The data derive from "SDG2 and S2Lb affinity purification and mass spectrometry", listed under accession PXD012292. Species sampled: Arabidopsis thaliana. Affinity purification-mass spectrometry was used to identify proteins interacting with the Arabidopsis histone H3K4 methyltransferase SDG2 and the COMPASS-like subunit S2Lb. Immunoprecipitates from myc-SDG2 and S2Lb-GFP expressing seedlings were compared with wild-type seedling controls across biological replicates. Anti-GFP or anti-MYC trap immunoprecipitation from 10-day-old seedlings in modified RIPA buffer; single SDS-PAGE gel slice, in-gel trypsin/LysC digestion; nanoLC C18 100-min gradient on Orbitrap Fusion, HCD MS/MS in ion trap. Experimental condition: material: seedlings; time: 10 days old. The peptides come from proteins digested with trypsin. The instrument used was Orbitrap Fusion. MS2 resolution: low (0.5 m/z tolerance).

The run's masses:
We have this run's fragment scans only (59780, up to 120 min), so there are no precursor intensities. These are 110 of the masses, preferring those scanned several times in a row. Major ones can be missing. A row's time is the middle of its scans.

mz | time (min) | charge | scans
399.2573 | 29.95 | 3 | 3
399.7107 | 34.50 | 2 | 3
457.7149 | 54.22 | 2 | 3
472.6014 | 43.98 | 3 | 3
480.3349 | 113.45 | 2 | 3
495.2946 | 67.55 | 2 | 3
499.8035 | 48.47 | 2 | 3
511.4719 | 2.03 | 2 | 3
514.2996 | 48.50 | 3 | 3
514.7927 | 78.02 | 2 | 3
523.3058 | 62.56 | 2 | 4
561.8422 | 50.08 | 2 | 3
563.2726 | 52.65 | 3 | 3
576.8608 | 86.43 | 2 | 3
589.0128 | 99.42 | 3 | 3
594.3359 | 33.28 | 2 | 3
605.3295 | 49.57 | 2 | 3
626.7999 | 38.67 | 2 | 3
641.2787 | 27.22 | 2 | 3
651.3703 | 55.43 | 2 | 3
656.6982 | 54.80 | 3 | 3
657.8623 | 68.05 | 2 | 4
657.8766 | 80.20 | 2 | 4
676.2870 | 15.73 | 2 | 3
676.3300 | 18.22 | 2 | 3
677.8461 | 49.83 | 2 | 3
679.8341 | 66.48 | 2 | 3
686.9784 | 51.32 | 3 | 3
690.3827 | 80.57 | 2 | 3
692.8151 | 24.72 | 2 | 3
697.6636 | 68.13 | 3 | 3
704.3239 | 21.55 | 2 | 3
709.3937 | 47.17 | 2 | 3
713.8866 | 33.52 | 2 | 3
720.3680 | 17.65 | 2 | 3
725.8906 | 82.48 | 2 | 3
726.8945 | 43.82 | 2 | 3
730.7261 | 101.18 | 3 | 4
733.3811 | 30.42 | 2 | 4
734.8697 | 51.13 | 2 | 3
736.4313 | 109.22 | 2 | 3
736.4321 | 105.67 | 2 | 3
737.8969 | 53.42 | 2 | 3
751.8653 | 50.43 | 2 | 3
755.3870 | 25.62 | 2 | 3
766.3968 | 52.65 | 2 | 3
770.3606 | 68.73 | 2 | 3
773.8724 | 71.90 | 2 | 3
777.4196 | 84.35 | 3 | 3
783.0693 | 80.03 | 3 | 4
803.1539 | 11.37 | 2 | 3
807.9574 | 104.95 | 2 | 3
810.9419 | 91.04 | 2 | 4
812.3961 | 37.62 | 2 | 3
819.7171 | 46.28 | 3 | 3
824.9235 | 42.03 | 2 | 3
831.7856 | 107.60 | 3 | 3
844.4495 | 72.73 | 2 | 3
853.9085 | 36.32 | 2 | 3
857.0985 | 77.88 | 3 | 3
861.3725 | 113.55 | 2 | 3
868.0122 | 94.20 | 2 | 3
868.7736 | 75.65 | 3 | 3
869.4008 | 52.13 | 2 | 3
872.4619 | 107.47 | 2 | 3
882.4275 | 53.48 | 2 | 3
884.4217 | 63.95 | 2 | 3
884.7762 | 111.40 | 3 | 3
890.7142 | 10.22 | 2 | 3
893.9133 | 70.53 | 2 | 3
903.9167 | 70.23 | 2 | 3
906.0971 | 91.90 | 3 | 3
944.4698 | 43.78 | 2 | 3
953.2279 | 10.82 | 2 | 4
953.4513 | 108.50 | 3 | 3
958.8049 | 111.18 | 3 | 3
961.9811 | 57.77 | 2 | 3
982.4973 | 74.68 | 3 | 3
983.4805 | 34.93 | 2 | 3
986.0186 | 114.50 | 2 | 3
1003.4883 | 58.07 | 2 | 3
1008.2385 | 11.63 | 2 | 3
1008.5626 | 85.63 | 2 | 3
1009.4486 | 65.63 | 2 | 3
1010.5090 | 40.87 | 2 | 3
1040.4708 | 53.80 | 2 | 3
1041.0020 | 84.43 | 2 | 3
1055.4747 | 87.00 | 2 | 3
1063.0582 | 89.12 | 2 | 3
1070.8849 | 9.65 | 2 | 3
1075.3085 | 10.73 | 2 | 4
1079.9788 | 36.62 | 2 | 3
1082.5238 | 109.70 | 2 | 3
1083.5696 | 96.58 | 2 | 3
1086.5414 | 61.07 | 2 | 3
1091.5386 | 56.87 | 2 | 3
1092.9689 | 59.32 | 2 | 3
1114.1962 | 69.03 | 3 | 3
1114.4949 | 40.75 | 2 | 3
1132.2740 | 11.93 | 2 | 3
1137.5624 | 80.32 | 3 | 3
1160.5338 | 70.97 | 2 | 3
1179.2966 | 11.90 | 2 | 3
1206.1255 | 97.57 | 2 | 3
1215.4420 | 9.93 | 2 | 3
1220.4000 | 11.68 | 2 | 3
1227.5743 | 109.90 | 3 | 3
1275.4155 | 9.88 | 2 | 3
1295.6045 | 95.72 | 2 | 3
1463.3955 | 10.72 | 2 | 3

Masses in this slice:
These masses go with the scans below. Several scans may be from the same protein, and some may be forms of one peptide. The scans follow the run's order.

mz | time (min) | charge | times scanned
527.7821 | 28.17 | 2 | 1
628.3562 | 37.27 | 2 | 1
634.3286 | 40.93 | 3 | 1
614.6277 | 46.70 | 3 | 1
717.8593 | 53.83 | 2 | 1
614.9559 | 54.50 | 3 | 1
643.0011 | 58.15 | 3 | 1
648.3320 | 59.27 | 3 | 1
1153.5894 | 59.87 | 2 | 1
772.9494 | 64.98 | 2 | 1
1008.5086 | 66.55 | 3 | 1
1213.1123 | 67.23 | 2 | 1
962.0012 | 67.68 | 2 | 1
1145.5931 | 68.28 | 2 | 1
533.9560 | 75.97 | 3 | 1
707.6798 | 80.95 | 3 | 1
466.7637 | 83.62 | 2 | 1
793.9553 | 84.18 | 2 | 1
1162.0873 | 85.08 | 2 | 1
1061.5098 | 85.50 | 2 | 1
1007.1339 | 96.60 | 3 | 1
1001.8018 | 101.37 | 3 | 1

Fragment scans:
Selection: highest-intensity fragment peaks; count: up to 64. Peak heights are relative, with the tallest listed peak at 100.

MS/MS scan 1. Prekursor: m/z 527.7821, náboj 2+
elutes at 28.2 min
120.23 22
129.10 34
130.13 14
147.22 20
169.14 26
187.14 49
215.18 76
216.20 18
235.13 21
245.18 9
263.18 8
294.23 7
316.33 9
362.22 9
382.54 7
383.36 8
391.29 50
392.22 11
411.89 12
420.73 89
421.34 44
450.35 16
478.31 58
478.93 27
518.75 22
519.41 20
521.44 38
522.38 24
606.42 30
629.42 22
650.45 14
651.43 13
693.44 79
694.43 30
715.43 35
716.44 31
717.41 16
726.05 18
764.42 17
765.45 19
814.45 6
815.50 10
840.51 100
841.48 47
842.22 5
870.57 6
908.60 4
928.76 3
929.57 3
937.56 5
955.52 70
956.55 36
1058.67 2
Proposed sequence: VDFSSKPFK
How sure: very high
Ions assigned: y1 = 147.22, y2 = 294.23, y3 = 391.29, y4 = 519.41, y5 = 606.42, y6 = 693.44, y7 = 840.51, y7^2 = 420.73, y8 = 955.52, y8^2 = 478.31, b2 = 215.18, b3 = 362.22, b8 = 908.60, y1-H2O = 129.10, y7-H2O^2 = 411.89, y8-H2O = 937.56, a2 = 187.14, prec-H2O^2 = 518.75, Imm-F = 120.23, y3 13C = 392.22, y6 13C = 694.43, y7 13C = 841.48, y8 13C = 956.55

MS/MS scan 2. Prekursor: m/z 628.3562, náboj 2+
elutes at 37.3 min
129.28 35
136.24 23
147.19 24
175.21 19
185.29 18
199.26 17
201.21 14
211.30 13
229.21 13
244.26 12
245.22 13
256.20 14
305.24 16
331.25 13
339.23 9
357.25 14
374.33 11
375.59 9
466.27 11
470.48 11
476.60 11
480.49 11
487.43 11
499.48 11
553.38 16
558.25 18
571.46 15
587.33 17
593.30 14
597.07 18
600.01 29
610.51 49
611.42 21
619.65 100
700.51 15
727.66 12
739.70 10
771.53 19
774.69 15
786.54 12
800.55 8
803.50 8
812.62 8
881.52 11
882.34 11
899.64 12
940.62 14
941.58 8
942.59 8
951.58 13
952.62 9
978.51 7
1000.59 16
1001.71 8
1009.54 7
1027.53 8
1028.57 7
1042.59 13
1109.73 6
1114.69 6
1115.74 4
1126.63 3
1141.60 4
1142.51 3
Proposed sequence: [Acetyl]-VNTLIRPDGTK
How sure: high
Ions assigned: y1 = 147.19, y3 = 305.24, y7 = 786.54, y8 = 899.64, y9 = 1000.59, y10 = 1114.69, b2 = 256.20, b3 = 357.25, b8 = 951.58, b10 = 1109.73, y1-H2O = 129.28, b3-H2O = 339.23, prec-H2O^2 = 619.65, b8 13C = 952.62, y9 13C = 1001.71, y10 13C = 1115.74

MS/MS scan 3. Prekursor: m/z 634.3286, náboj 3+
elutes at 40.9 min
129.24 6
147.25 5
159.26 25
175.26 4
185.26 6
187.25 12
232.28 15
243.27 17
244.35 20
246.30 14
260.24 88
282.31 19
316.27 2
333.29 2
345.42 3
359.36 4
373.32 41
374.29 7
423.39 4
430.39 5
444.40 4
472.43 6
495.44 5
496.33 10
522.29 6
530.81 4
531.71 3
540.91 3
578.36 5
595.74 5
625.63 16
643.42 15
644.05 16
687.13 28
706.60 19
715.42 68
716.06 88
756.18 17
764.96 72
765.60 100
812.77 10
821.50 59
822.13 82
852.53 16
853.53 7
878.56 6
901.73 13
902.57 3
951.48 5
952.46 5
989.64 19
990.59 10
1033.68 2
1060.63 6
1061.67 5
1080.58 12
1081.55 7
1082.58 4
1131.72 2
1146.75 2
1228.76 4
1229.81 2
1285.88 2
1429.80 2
Proposed sequence: VC[Carbamidomethyl]IVGSGPAAHTAAIYASR
How sure: very high
Ions assigned: y1 = 175.26, y3 = 333.29, y4 = 496.33, y8 = 852.53, y9 = 989.64, y9^2 = 495.44, y10 = 1060.63, y10^2 = 530.81, y11 = 1131.72, y12 = 1228.76, y13 = 1285.88, y13^2 = 643.42, y14^2 = 687.13, y15 = 1429.80, y15^2 = 715.42, y16^2 = 764.96, y17^2 = 821.50, y18^2 = 901.73, b2 = 260.24, b3 = 373.32, b3^2 = 187.25, b4 = 472.43, y2-H2O = 244.35, y3-NH3 = 316.27, y15-H2O^2 = 706.60, y16-H2O^2 = 756.18, y17-H2O^2 = 812.77, a2 = 232.28, a3 = 345.42, a4 = 444.40, b3 13C = 374.29, y8 13C = 853.53, y9 13C = 990.59, y10 13C = 1061.67, y12 13C = 1229.81

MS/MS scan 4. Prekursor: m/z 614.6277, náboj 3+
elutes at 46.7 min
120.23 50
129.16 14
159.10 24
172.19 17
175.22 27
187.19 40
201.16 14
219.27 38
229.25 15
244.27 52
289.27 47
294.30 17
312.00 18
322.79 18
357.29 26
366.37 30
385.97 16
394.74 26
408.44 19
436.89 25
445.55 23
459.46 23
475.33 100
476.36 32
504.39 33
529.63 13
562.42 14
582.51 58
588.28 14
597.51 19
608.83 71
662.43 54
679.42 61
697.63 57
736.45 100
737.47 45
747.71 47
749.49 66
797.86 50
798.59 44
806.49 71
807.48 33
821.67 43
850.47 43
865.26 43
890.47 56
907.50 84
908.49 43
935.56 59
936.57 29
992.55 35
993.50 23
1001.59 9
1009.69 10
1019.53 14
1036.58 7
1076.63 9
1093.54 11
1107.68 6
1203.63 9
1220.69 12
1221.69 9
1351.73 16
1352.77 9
Proposed sequence: RLSFTGSGEGNGGFWNR
How sure: very high
Ions assigned: y1 = 175.22, y2 = 289.27, y3 = 475.33, y4^2 = 312.00, y5 = 679.42, y6 = 736.45, y7 = 850.47, y8 = 907.50, y9 = 1036.58, y10 = 1093.54, b3 = 357.29, b4 = 504.39, b6 = 662.43, b7 = 749.49, b8 = 806.49, b9 = 935.56, b10 = 992.55, b12^2 = 582.51, b13 = 1220.69, y9-NH3 = 1019.53, b8-H2O^2 = 394.74, b9-H2O^2 = 459.46, b13-NH3 = 1203.63, a1 = 129.16, prec-H2O^3 = 608.83, Imm-F = 120.23, Imm-W = 159.10, y3 13C = 476.36, y6 13C = 737.47, b8 13C = 807.48, y8 13C = 908.49, b9 13C = 936.57, b10 13C = 993.50, b13 13C = 1221.69

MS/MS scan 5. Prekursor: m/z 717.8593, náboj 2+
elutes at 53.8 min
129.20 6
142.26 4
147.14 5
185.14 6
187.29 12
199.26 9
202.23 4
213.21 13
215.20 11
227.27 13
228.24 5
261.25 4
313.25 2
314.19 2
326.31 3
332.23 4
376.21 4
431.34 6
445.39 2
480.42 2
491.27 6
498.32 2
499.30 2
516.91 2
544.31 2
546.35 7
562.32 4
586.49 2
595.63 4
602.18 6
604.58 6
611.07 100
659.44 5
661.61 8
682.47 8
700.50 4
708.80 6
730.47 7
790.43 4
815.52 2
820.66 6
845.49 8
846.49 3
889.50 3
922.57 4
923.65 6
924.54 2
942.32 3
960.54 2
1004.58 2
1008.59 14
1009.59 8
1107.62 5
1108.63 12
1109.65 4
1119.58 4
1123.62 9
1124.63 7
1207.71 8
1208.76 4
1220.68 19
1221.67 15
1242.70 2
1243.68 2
Proposed sequence: LTPDYDALDVANK
How sure: very high
Ions assigned: y1 = 147.14, y2 = 261.25, y3 = 332.23, y4 = 431.34, y5 = 546.35, y6 = 659.44, y7 = 730.47, y8 = 845.49, y9 = 1008.59, y10 = 1123.62, y11 = 1220.68, y11^2 = 611.07, b2 = 215.20, b8 = 889.50, b9 = 1004.58, y1-H2O = 129.20, y3-H2O = 314.19, a2 = 187.29, y8 13C = 846.49, y9 13C = 1009.59, y10 13C = 1124.63, y11 13C = 1221.67

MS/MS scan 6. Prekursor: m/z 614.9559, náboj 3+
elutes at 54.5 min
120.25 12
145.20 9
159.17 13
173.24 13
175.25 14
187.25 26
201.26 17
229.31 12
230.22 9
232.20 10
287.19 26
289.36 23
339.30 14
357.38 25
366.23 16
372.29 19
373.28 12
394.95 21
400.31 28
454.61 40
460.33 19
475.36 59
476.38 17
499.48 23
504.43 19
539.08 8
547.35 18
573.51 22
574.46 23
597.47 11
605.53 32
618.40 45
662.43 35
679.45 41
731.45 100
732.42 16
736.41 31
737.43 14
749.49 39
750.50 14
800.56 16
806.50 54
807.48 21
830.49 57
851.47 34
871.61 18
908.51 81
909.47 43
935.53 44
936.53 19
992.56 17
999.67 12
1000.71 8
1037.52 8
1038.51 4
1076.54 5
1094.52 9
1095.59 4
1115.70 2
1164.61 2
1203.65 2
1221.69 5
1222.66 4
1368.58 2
Relative to scan 4, this peptide measures about 0.98 Da heavier. Recurring here: scan 4's b8, b9, b10, y1, y2, y3, y5 and y6.
Proposed sequence: RLSFTGSGEGN[Deamidated]GGFWNR
How sure: high
Ions assigned: y1 = 175.25, y2 = 289.36, y2^2 = 145.20, y3 = 475.36, y5 = 679.45, y6 = 736.41, y7 = 851.47, y8 = 908.51, y8^2 = 454.61, y9 = 1037.52, y10 = 1094.52, b3 = 357.38, b4 = 504.43, b5 = 605.53, b6 = 662.43, b7 = 749.49, b8 = 806.50, b9 = 935.53, b10 = 992.56, b12 = 1164.61, b13 = 1221.69, b14 = 1368.58, y10-H2O = 1076.54, b3-H2O = 339.30, b7-H2O = 731.45, b8-H2O^2 = 394.95, b13-H2O = 1203.65, Imm-F = 120.25, Imm-W = 159.17, y3 13C = 476.38, y6 13C = 737.43, b7 13C = 750.50, b8 13C = 807.48, y8 13C = 909.47, b9 13C = 936.53, y9 13C = 1038.51, y10 13C = 1095.59, b13 13C = 1222.66

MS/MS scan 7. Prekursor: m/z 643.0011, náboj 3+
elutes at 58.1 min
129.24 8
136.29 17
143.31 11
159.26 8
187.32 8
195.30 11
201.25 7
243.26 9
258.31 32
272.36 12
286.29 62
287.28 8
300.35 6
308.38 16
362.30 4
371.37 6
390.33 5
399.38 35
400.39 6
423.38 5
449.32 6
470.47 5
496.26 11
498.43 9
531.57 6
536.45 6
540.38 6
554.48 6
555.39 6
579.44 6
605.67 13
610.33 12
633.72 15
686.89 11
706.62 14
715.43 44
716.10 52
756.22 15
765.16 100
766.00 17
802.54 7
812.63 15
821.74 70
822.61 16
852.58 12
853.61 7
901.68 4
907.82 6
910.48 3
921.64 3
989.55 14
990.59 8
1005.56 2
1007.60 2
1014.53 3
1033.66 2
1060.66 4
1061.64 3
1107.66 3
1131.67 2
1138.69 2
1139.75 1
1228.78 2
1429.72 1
Relative to scan 3, this peptide measures about 26.02 Da heavier. Shared peaks include scan 3's y11, y12, y14^2, y15, y15^2, y16^2, y17^2 and y18^2. Shifted by that mass: that scan's b2 to 286.29, b3 to 399.38, b4 to 498.43.
Proposed sequence: [Delta:H(2)C(2)]-VC[Carbamidomethyl]IVGSGPAAHTAAIYASR
How sure: high
Ions assigned: y4 = 496.26, y8 = 852.58, y9 = 989.55, y10 = 1060.66, y11 = 1131.67, y12 = 1228.78, y14^2 = 686.89, y15 = 1429.72, y15^2 = 715.43, y16^2 = 765.16, y17^2 = 821.74, y18^2 = 901.68, b2 = 286.29, b3 = 399.38, b4 = 498.43, y15-H2O^2 = 706.62, y16-H2O^2 = 756.22, y17-H2O^2 = 812.63, a2 = 258.31, a3 = 371.37, Imm-Y = 136.29, b3 13C = 400.39, y8 13C = 853.61, y9 13C = 990.59, y10 13C = 1061.64

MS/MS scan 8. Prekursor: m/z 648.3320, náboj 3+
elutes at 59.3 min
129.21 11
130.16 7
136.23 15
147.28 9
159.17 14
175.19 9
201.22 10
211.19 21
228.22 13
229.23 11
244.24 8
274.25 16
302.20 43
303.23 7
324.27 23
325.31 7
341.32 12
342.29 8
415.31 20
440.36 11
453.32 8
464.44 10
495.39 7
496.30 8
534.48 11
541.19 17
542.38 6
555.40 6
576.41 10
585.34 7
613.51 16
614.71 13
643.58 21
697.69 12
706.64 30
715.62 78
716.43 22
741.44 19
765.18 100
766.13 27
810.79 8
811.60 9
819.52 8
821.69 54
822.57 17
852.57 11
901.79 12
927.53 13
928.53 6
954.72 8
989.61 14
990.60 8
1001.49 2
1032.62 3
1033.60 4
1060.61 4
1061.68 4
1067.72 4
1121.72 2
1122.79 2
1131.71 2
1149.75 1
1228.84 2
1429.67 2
Compared with scan 3, this peptide measures about 42.01 Da heavier. Recurring here: scan 3's y9^2, y10, y11, y12, y13^2, y16^2, y17^2 and y18^2. Moved by the same mass: scan 3's b2 to 302.20, b3 to 415.31.
Proposed sequence: [Acetyl]-VC[Carbamidomethyl]IVGSGPAAHTAAIYASR
How sure: high
Ions assigned: y1 = 175.19, y4 = 496.30, y8 = 852.57, y9 = 989.61, y9^2 = 495.39, y10 = 1060.61, y11 = 1131.71, y12 = 1228.84, y13^2 = 643.58, y16^2 = 765.18, y17^2 = 821.69, y18^2 = 901.79, b2 = 302.20, b3 = 415.31, b10 = 954.72, y2-H2O = 244.24, y15-H2O^2 = 706.64, a2 = 274.25, y15^2 or b7 = 715.62, Imm-Y = 136.23, y9 13C = 990.60

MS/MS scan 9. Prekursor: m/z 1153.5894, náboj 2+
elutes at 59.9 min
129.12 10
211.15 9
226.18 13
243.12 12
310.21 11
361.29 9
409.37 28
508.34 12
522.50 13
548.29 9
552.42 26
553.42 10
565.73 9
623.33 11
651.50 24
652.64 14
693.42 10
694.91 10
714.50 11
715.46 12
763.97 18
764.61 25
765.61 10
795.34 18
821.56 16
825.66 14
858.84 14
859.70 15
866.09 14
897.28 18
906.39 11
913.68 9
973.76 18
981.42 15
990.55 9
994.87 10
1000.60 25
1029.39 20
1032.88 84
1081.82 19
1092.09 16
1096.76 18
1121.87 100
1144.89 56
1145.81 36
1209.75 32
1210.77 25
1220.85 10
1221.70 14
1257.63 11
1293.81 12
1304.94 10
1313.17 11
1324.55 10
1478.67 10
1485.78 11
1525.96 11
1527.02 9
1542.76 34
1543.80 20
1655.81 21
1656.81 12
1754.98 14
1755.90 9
Proposed sequence: NKPLVVIGGGDSAM[Oxidation]EEANFLTK
How sure: high
Ions assigned: y3 = 361.29, y4 = 508.34, y6 = 693.42, y14 = 1485.78, y15 = 1542.76, y16 = 1655.81, y17 = 1754.98, y20^2 = 1032.88, y21^2 = 1096.76, b2 = 243.12, b5 = 552.42, b6 = 651.50, b7 = 764.61, b8 = 821.56, b19^2 = 973.76, y1-H2O = 129.12, b2-NH3 = 226.18, prec-H2O^2 = 1144.89, b5 13C = 553.42, b7 13C = 765.61, y15 13C = 1543.80, y16 13C = 1656.81, y17 13C = 1755.90

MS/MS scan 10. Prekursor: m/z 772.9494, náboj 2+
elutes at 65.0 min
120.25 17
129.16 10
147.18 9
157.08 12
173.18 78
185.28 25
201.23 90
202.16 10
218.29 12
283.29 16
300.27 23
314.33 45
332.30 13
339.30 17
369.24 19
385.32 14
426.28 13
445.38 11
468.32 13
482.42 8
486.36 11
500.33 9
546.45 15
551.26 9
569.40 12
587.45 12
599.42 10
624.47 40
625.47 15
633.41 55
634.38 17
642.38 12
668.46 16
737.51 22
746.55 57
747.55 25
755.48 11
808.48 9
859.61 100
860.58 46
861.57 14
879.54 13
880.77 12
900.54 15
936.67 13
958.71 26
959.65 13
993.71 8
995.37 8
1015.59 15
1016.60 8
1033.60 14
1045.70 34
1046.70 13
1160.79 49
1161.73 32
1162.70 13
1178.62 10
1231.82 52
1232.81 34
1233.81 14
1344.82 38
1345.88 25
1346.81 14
Proposed sequence: TVLADSVIISTGAVAK
How sure: very high
Ions assigned: y1 = 147.18, y2 = 218.29, y5 = 445.38, y6 = 546.45, y7 = 633.41, y8 = 746.55, y9 = 859.61, y10 = 958.71, y11 = 1045.70, y12 = 1160.79, y13 = 1231.82, y14 = 1344.82, b2 = 201.23, b3 = 314.33, b4 = 385.32, b5 = 500.33, b6 = 587.45, y1-H2O = 129.16, y3-NH3 = 300.27, b5-H2O = 482.42, b6-H2O = 569.40, b7-H2O = 668.46, a2 = 173.18, y7 13C = 634.38, y8 13C = 747.55, y9 13C = 860.58, y10 13C = 959.65, y11 13C = 1046.70, y12 13C = 1161.73, y13 13C = 1232.81, y14 13C = 1345.88

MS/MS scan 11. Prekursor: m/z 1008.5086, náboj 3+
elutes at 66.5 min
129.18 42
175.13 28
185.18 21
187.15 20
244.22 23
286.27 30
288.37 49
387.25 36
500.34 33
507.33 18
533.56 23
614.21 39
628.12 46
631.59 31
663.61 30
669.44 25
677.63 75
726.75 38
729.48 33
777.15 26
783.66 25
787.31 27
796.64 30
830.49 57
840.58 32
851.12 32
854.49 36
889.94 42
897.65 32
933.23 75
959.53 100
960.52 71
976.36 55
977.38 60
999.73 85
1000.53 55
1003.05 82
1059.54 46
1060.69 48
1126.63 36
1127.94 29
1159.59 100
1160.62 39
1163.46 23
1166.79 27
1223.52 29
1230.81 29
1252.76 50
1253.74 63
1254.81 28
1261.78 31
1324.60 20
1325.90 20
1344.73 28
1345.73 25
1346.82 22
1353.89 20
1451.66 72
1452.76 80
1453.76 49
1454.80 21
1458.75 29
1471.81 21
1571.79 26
Proposed sequence: KPTEGPQQM[Oxidation]IQVVLNNATVETDNPDLR
How sure: very high
Ions assigned: y1 = 175.13, y2 = 288.37, y4 = 500.34, y5 = 614.21, y6 = 729.48, y7 = 830.49, y8 = 959.53, y10 = 1159.59, y11 = 1230.81, y12 = 1344.73, y13 = 1458.75, y14 = 1571.79, b9^2 = 507.33, b10 = 1126.63, b11^2 = 628.12, b12^2 = 677.63, b13 = 1452.76, b13^2 = 726.75, b14^2 = 783.66, b15^2 = 840.58, b16^2 = 897.65, b17^2 = 933.23, b23-H2O^2 = 1253.74, y8 13C = 960.52, y10 13C = 1160.62, y12 13C = 1345.73, b13 13C = 1453.76

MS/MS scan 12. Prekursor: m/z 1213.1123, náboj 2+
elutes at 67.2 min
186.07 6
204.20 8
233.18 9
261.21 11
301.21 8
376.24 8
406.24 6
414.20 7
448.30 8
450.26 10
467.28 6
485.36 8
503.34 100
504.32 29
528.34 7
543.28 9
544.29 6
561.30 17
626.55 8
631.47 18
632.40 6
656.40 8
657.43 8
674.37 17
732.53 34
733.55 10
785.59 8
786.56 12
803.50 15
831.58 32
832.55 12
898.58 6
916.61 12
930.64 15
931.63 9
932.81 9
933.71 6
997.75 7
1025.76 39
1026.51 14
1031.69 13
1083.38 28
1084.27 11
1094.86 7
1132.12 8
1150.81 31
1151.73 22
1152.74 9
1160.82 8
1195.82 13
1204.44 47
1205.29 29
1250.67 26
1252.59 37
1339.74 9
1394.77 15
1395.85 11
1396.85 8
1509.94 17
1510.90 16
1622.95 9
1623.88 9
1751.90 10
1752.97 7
Proposed sequence: FLDGQLELDEDGYVVTKPGTTK
How sure: very high
Ions assigned: y4 = 406.24, y5 = 503.34, y6 = 631.47, y7 = 732.53, y8 = 831.58, y9 = 930.64, y11 = 1150.81, y13 = 1394.77, y14 = 1509.94, y15 = 1622.95, y16 = 1751.90, y19^2 = 1025.76, y20^2 = 1083.38, b2 = 261.21, b3 = 376.24, b5 = 561.30, b6 = 674.37, b7 = 803.50, b8 = 916.61, b9 = 1031.69, b10 = 1160.82, y5-H2O = 485.36, b5-H2O = 543.28, b6-H2O = 656.40, b6-NH3 = 657.43, b7-H2O = 785.59, b7-NH3 = 786.56, b8-H2O = 898.58, a2 = 233.18, prec-H2O^2 = 1204.44, y5 13C = 504.32, y6 13C = 632.40, y7 13C = 733.55, y8 13C = 832.55, y9 13C = 931.63, y11 13C = 1151.73, y13 13C = 1395.85, y14 13C = 1510.90, y15 13C = 1623.88, y16 13C = 1752.97

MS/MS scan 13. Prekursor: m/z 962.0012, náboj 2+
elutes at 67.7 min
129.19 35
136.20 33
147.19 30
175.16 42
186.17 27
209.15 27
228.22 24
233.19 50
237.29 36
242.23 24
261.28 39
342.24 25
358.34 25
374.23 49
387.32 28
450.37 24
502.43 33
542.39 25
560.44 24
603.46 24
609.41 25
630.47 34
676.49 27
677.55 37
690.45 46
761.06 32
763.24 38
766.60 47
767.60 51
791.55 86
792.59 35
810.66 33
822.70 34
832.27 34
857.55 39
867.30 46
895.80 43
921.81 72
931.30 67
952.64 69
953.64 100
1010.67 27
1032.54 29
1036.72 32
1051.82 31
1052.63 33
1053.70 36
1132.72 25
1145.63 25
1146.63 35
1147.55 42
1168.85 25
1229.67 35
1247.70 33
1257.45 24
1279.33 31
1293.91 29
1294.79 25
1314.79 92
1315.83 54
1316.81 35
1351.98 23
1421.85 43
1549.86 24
Proposed sequence: M[Oxidation]ILQQM[Oxidation]ELITSTDVIR
How sure: very high
Ions assigned: y1 = 175.16, y3 = 387.32, y5 = 603.46, y6 = 690.45, y7 = 791.55, y10 = 1146.63, y11 = 1293.91, y12 = 1421.85, y13 = 1549.86, y14^2 = 832.27, b2 = 261.28, b3 = 374.23, b5 = 630.47, b9 = 1132.72, a2 = 233.19, y4 or b4 = 502.43, y7 13C = 792.59, y11 13C = 1294.79

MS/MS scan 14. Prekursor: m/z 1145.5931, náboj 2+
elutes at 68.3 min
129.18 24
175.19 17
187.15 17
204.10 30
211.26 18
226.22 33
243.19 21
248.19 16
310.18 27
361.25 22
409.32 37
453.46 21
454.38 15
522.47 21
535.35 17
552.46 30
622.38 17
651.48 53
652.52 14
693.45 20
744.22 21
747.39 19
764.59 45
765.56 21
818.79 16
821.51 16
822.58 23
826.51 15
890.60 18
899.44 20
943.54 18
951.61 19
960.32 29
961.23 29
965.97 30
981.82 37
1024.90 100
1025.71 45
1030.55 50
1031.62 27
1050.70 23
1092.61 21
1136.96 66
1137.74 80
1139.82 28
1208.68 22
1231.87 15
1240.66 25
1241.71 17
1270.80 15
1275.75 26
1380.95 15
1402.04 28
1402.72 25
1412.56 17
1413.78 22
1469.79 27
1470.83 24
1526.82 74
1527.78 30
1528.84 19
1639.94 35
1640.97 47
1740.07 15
Compared with scan 9, this peptide measures about 15.99 Da lighter. Recurring here: scan 9's b2, b5, b6, b7, b8, y3 and y6. Moved by the same mass, divided by the ion's charge: that scan's y14 to 1469.79, y15 to 1526.82, y16 to 1639.94, y20^2 to 1024.90.
Proposed sequence: NKPLVVIGGGDSAMEEANFLTK
How sure: very high
Ions assigned: y2 = 248.19, y3 = 361.25, y5 = 622.38, y6 = 693.45, y7 = 822.58, y8 = 951.61, y11 = 1240.66, y14 = 1469.79, y15 = 1526.82, y16 = 1639.94, y20^2 = 1024.90, b2 = 243.19, b4 = 453.46, b5 = 552.46, b6 = 651.48, b7 = 764.59, b8 = 821.51, b11 = 1050.70, b12 = 1137.74, b13 = 1208.68, y1-H2O = 129.18, b2-NH3 = 226.22, b5-NH3 = 535.35, prec-H2O^2 = 1136.96, b6 13C = 652.52, b7 13C = 765.56, y11 13C = 1241.71, y14 13C = 1470.83, y15 13C = 1527.78

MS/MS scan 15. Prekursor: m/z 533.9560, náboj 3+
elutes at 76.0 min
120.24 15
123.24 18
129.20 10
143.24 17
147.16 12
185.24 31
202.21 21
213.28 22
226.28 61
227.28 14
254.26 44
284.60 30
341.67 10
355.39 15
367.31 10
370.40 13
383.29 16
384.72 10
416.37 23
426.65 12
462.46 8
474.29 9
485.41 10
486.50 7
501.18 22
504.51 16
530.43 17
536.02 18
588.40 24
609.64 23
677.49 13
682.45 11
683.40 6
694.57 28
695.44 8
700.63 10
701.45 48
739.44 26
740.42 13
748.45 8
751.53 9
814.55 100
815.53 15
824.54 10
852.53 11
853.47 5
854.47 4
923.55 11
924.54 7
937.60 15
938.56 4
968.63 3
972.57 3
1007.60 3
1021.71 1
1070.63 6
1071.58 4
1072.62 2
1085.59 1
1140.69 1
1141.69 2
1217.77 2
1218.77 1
Proposed sequence: [Delta:H(2)C(2)]-VSGLFFAIGHEPATK
How sure: high
Ions assigned: y1 = 147.16, y4 = 416.37, y6 = 682.45, y7 = 739.44, y7^2 = 370.40, y8 = 852.53, y8^2 = 426.65, y8^3 = 284.60, y9 = 923.55, y9^2 = 462.46, y10 = 1070.63, y10^2 = 536.02, y11 = 1217.77, y11^2 = 609.64, y13^2 = 694.57, b2 = 213.28, b4 = 383.29, b5 = 530.43, b6 = 677.49, b7 = 748.45, y1-H2O = 129.20, a2 = 185.24, Imm-F = 120.24, y6 13C = 683.40, y7 13C = 740.42, y8 13C = 853.47, y9 13C = 924.54, y10 13C = 1071.58, y11 13C = 1218.77

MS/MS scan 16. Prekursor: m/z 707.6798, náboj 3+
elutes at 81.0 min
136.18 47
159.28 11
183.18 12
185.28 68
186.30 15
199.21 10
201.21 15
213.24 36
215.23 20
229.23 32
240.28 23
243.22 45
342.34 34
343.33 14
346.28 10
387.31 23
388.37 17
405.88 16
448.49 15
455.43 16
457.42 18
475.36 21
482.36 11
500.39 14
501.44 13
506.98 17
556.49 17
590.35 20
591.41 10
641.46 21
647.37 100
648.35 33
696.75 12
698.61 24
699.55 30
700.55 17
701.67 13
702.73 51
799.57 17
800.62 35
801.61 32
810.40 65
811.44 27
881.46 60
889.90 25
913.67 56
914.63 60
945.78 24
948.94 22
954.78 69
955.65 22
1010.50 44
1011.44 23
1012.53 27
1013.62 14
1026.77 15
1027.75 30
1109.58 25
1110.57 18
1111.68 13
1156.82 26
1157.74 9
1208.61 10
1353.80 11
Proposed sequence: IEVIWNSAVVEAYGDENGR
How sure: very high
Ions assigned: y3 = 346.28, y4 = 475.36, y5 = 590.35, y6 = 647.37, y7 = 810.40, y7^2 = 405.88, y8 = 881.46, y9 = 1010.50, y10 = 1109.58, y11 = 1208.61, b2 = 243.22, b3 = 342.34, b4 = 455.43, b5 = 641.46, b8 = 913.67, b9 = 1012.53, b9^2 = 506.98, b10^2 = 556.49, b17^2 = 945.78, a2 or y2-NH3 = 215.23, Imm-Y = 136.18, Imm-W = 159.28, y5 13C = 591.41, y6 13C = 648.35, y7 13C = 811.44, y9 13C = 1011.44, b9 13C = 1013.62, y10 13C = 1110.57

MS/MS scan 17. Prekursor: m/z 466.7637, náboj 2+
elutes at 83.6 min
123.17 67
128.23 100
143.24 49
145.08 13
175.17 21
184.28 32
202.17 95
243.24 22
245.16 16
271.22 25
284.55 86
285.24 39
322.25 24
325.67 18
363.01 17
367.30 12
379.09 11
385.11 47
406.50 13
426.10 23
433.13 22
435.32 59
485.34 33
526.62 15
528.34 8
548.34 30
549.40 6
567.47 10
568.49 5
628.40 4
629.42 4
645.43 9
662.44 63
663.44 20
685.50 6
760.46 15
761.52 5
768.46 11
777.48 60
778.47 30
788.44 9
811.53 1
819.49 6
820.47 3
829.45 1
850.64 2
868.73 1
Proposed sequence: [Acetyl]-LDINLFR
How sure: high
Competing matches: [Acetyl]-LDNILFR (very low)
Ions assigned under the best match: y1 = 175.17, y2 = 322.25, y3 = 435.32, y5 = 662.44, y6 = 777.48, b2 = 271.22, y5-NH3 = 645.43, y6-NH3 = 760.46, a1 = 128.23, a2 = 243.24, y5 13C = 663.44, y6-NH3 13C = 761.52, y6 13C = 778.47

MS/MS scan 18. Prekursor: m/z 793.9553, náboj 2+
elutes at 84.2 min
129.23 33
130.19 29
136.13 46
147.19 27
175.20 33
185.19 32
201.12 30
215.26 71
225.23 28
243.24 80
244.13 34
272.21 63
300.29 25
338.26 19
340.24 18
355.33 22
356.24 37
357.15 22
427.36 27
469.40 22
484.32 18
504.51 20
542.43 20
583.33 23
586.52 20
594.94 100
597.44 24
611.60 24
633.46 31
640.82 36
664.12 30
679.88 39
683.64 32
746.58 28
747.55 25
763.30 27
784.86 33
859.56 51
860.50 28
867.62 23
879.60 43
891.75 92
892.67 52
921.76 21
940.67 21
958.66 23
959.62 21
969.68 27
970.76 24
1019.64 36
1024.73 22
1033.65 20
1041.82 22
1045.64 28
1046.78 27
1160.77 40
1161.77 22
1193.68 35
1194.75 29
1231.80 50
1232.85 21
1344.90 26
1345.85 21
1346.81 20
Compared with scan 10, the neutral mass is about 42.01 Da heavier. Shared peaks include that scan's y7, y8, y9, y10, y11, y12, y13 and y14. Shifted by that mass: scan 10's b2 to 243.24, b3 to 356.24, b4 to 427.36, b5 to 542.43.
Proposed sequence: [Acetyl]-TVLADSVIISTGAVAK
How sure: high
Ions assigned: y1 = 147.19, y7 = 633.46, y8 = 746.58, y9 = 859.56, y10 = 958.66, y11 = 1045.64, y12 = 1160.77, y13 = 1231.80, y14 = 1344.90, b2 = 243.24, b3 = 356.24, b4 = 427.36, b5 = 542.43, y1-H2O = 129.23, y2-NH3 = 201.12, y3-NH3 = 300.29, y10-H2O = 940.67, y14-H2O^2 = 664.12, b2-H2O = 225.23, b3-H2O = 338.26, a2 = 215.26, prec-H2O^2 = 784.86, y9 13C = 860.50, y12 13C = 1161.77, y13 13C = 1232.85, y14 13C = 1345.85

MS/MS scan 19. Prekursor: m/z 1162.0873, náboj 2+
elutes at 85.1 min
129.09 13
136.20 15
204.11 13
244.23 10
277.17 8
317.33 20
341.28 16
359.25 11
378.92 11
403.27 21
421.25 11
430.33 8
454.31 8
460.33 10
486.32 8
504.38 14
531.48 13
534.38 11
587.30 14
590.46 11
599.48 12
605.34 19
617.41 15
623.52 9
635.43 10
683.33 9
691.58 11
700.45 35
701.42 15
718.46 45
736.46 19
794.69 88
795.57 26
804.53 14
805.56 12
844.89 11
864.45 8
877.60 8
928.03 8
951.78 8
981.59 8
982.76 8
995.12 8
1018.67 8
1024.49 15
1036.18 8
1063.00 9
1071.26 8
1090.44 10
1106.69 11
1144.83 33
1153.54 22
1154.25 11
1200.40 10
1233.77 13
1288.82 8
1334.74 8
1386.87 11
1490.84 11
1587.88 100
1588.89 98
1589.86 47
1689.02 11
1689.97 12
Proposed sequence: YIGSLTTPPC[Carbamidomethyl]SENVSWTILGK
How sure: very high
Ions assigned: y2 = 204.11, y3 = 317.33, y4 = 430.33, y5 = 531.48, y7 = 804.53, y11 = 1233.77, y13 = 1490.84, y14 = 1587.88, y14^2 = 794.69, y15 = 1689.02, b2 = 277.17, b4 = 421.25, b5 = 534.38, b6 = 635.43, b7 = 736.46, y1-H2O = 129.09, y6-NH3 = 700.45, b4-H2O = 403.27, b6-H2O = 617.41, b7-H2O = 718.46, y6-NH3 13C = 701.42, y14 13C = 1588.89, y15 13C = 1689.97

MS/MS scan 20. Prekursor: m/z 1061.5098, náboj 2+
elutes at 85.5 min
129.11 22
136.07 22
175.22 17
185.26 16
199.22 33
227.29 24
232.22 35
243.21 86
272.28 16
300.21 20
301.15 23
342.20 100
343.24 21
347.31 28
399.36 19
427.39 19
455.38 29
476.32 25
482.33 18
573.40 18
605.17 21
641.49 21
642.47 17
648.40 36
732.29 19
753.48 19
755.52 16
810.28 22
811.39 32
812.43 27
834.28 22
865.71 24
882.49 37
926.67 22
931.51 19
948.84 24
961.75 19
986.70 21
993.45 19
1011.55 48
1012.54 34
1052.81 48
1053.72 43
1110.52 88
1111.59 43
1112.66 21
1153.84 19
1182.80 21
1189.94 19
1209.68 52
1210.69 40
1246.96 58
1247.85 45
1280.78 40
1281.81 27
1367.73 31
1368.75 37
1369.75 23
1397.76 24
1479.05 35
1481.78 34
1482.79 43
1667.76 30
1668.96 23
Relative to scan 16, the neutral mass is about 0.99 Da heavier. Recurring here: that scan's b2, b3, b4 and b5.
Proposed sequence: IEVIWNSAVVEAYGDEN[Deamidated]GR
How sure: very high
Ions assigned: y1 = 175.22, y2 = 232.22, y3 = 347.31, y4 = 476.32, y6 = 648.40, y7 = 811.39, y8 = 882.49, y9 = 1011.55, y10 = 1110.52, y11 = 1209.68, y12 = 1280.78, y13 = 1367.73, y14 = 1481.78, y15 = 1667.76, b2 = 243.21, b3 = 342.20, b4 = 455.38, b5 = 641.49, b6 = 755.52, y5-H2O = 573.40, y9-H2O = 993.45, a4 = 427.39, prec-H2O^2 = 1052.81, Imm-Y = 136.07, y10 13C = 1111.59, y11 13C = 1210.69, y12 13C = 1281.81

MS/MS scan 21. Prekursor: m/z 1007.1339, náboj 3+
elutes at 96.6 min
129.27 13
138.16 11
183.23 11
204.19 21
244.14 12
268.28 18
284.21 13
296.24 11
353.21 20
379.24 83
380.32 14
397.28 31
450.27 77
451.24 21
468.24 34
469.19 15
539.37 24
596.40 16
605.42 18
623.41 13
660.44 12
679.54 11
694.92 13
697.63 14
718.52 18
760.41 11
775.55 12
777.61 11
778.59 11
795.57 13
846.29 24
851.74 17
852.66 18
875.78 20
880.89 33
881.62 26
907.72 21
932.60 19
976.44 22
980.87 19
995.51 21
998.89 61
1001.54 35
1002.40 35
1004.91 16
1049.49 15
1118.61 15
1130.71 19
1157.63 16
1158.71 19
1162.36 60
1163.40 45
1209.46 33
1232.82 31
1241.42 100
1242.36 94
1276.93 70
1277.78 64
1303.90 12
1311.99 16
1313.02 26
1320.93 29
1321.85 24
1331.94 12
Proposed sequence: [Gln->pyro-Glu]-QAITAAGTGC[Carbamidomethyl]M[Oxidation]AALDAEHYLQEIGSQEGK
How sure: high
Ions assigned: y2 = 204.19, y6 = 605.42, y7 = 718.52, y12^2 = 694.92, y15^2 = 852.66, y21^2 = 1162.36, y23^2 = 1241.42, y24^2 = 1276.93, y24^3 = 851.74, y25^2 = 1311.99, b2 = 183.23, b3 = 296.24, b4 = 397.28, b5 = 468.24, b6 = 539.37, b7 = 596.40, b4-H2O = 379.24, b5-H2O = 450.27, a3 = 268.28, prec-H2O^3 = 1001.54, b4-H2O 13C = 380.32, b5-H2O 13C = 451.24

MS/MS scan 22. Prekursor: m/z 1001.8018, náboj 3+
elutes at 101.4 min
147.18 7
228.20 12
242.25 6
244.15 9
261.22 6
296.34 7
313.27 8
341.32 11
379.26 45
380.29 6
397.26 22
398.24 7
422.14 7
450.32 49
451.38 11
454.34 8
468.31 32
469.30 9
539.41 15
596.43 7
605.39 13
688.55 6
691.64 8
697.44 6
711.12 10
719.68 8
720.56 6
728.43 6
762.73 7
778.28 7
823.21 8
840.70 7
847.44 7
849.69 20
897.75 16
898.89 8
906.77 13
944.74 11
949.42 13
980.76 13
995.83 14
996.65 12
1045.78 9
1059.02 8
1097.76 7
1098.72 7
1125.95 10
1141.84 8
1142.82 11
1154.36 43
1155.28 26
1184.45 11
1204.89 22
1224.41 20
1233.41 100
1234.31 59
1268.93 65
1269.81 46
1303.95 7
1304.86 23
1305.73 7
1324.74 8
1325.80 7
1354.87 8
Relative to scan 21, this peptide measures about 16.00 Da lighter. Recurring here: scan 21's b3, b4, b5, b6, b7 and y6. Moved by the same mass, divided by the ion's charge: scan 21's y21^2 to 1154.36, y23^2 to 1233.41, y24^2 to 1268.93.
Proposed sequence: [Gln->pyro-Glu]-QAITAAGTGC[Carbamidomethyl]MAALDAEHYLQEIGSQEGK
How sure: high
Ions assigned: y1 = 147.18, y6 = 605.39, y8 = 847.44, y17^2 = 944.74, y19^2 = 1045.78, y20^2 = 1125.95, y21^2 = 1154.36, y22^2 = 1204.89, y23^2 = 1233.41, y24^2 = 1268.93, y26^2 = 1354.87, b3 = 296.34, b4 = 397.26, b5 = 468.31, b6 = 539.41, b7 = 596.43, b8 = 697.44, b4-H2O = 379.26, b5-H2O = 450.32, b19-H2O^2 = 949.42, prec-H2O^3 = 995.83, b4 13C = 398.24, b5-H2O 13C = 451.38, b5 13C = 469.30

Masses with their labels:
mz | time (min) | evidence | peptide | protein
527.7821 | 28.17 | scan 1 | VDFSSKPFK | NTR2 (or a close relative)
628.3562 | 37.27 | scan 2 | [Acetyl]-VNTLIRPDGTK | RPL23AA (or a close relative)
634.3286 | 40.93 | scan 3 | VC[Carbamidomethyl]IVGSGPAAHTAAIYASR | NTR2
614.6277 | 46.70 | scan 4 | RLSFTGSGEGNGGFWNR | NTR2
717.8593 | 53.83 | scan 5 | LTPDYDALDVANK | RPL23AA (or a close relative)
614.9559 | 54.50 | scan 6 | RLSFTGSGEGN[Deamidated]GGFWNR | NTR2
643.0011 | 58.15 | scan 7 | [Delta:H(2)C(2)]-VC[Carbamidomethyl]IVGSGPAAHTAAIYASR | NTR2
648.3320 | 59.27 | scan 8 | [Acetyl]-VC[Carbamidomethyl]IVGSGPAAHTAAIYASR | NTR2
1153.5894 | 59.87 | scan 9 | NKPLVVIGGGDSAM[Oxidation]EEANFLTK | NTR2
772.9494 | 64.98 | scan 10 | TVLADSVIISTGAVAK | NTR2
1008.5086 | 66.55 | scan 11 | KPTEGPQQM[Oxidation]IQVVLNNATVETDNPDLR | BETAB-AD (or a close relative)
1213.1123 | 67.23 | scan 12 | FLDGQLELDEDGYVVTKPGTTK | NTR2
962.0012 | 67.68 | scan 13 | M[Oxidation]ILQQM[Oxidation]ELITSTDVIR | BETAB-AD (or a close relative)
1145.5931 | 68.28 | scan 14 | NKPLVVIGGGDSAMEEANFLTK | NTR2
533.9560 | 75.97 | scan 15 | [Delta:H(2)C(2)]-VSGLFFAIGHEPATK | NTR2 (or a close relative)
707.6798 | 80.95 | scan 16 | IEVIWNSAVVEAYGDENGR | NTR2
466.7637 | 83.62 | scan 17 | [Acetyl]-LDINLFR | At5g27470
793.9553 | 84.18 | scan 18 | [Acetyl]-TVLADSVIISTGAVAK | NTR2
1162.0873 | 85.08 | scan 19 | YIGSLTTPPC[Carbamidomethyl]SENVSWTILGK | ACA1
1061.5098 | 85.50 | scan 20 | IEVIWNSAVVEAYGDEN[Deamidated]GR | NTR2
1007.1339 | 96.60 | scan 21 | [Gln->pyro-Glu]-QAITAAGTGC[Carbamidomethyl]M[Oxidation]AALDAEHYLQEIGSQEGK | NTR2
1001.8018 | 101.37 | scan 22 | [Gln->pyro-Glu]-QAITAAGTGC[Carbamidomethyl]MAALDAEHYLQEIGSQEGK | NTR2

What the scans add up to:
- Scans 1, 3, 4, 6, 7, 8, 9, 10, 12, 14, 15, 16, 18, 20, 21 and 22: 9 peptides of Thioredoxin reductase 2 (NTR2, Q39242). These scans cover residues 61-79, 145-153, 160-192, 209-230, 260-278, 298-334 and 353-381 of its 383 residues. 2 of the peptides could also come from a close relative.
- Scans 2 and 5: 2 peptides of Large ribosomal subunit protein uL23z (RPL23AA, Q8LD46). These scans cover residues 122-132 and 138-150 of its 154 residues. Each could also come from a close relative.
- Scans 11 and 13: 2 peptides of Beta-adaptin-like protein B (BETAB-AD, Q9SUS3). These scans cover residues 263-278 and 495-521 of its 894 residues. Each could also come from a close relative.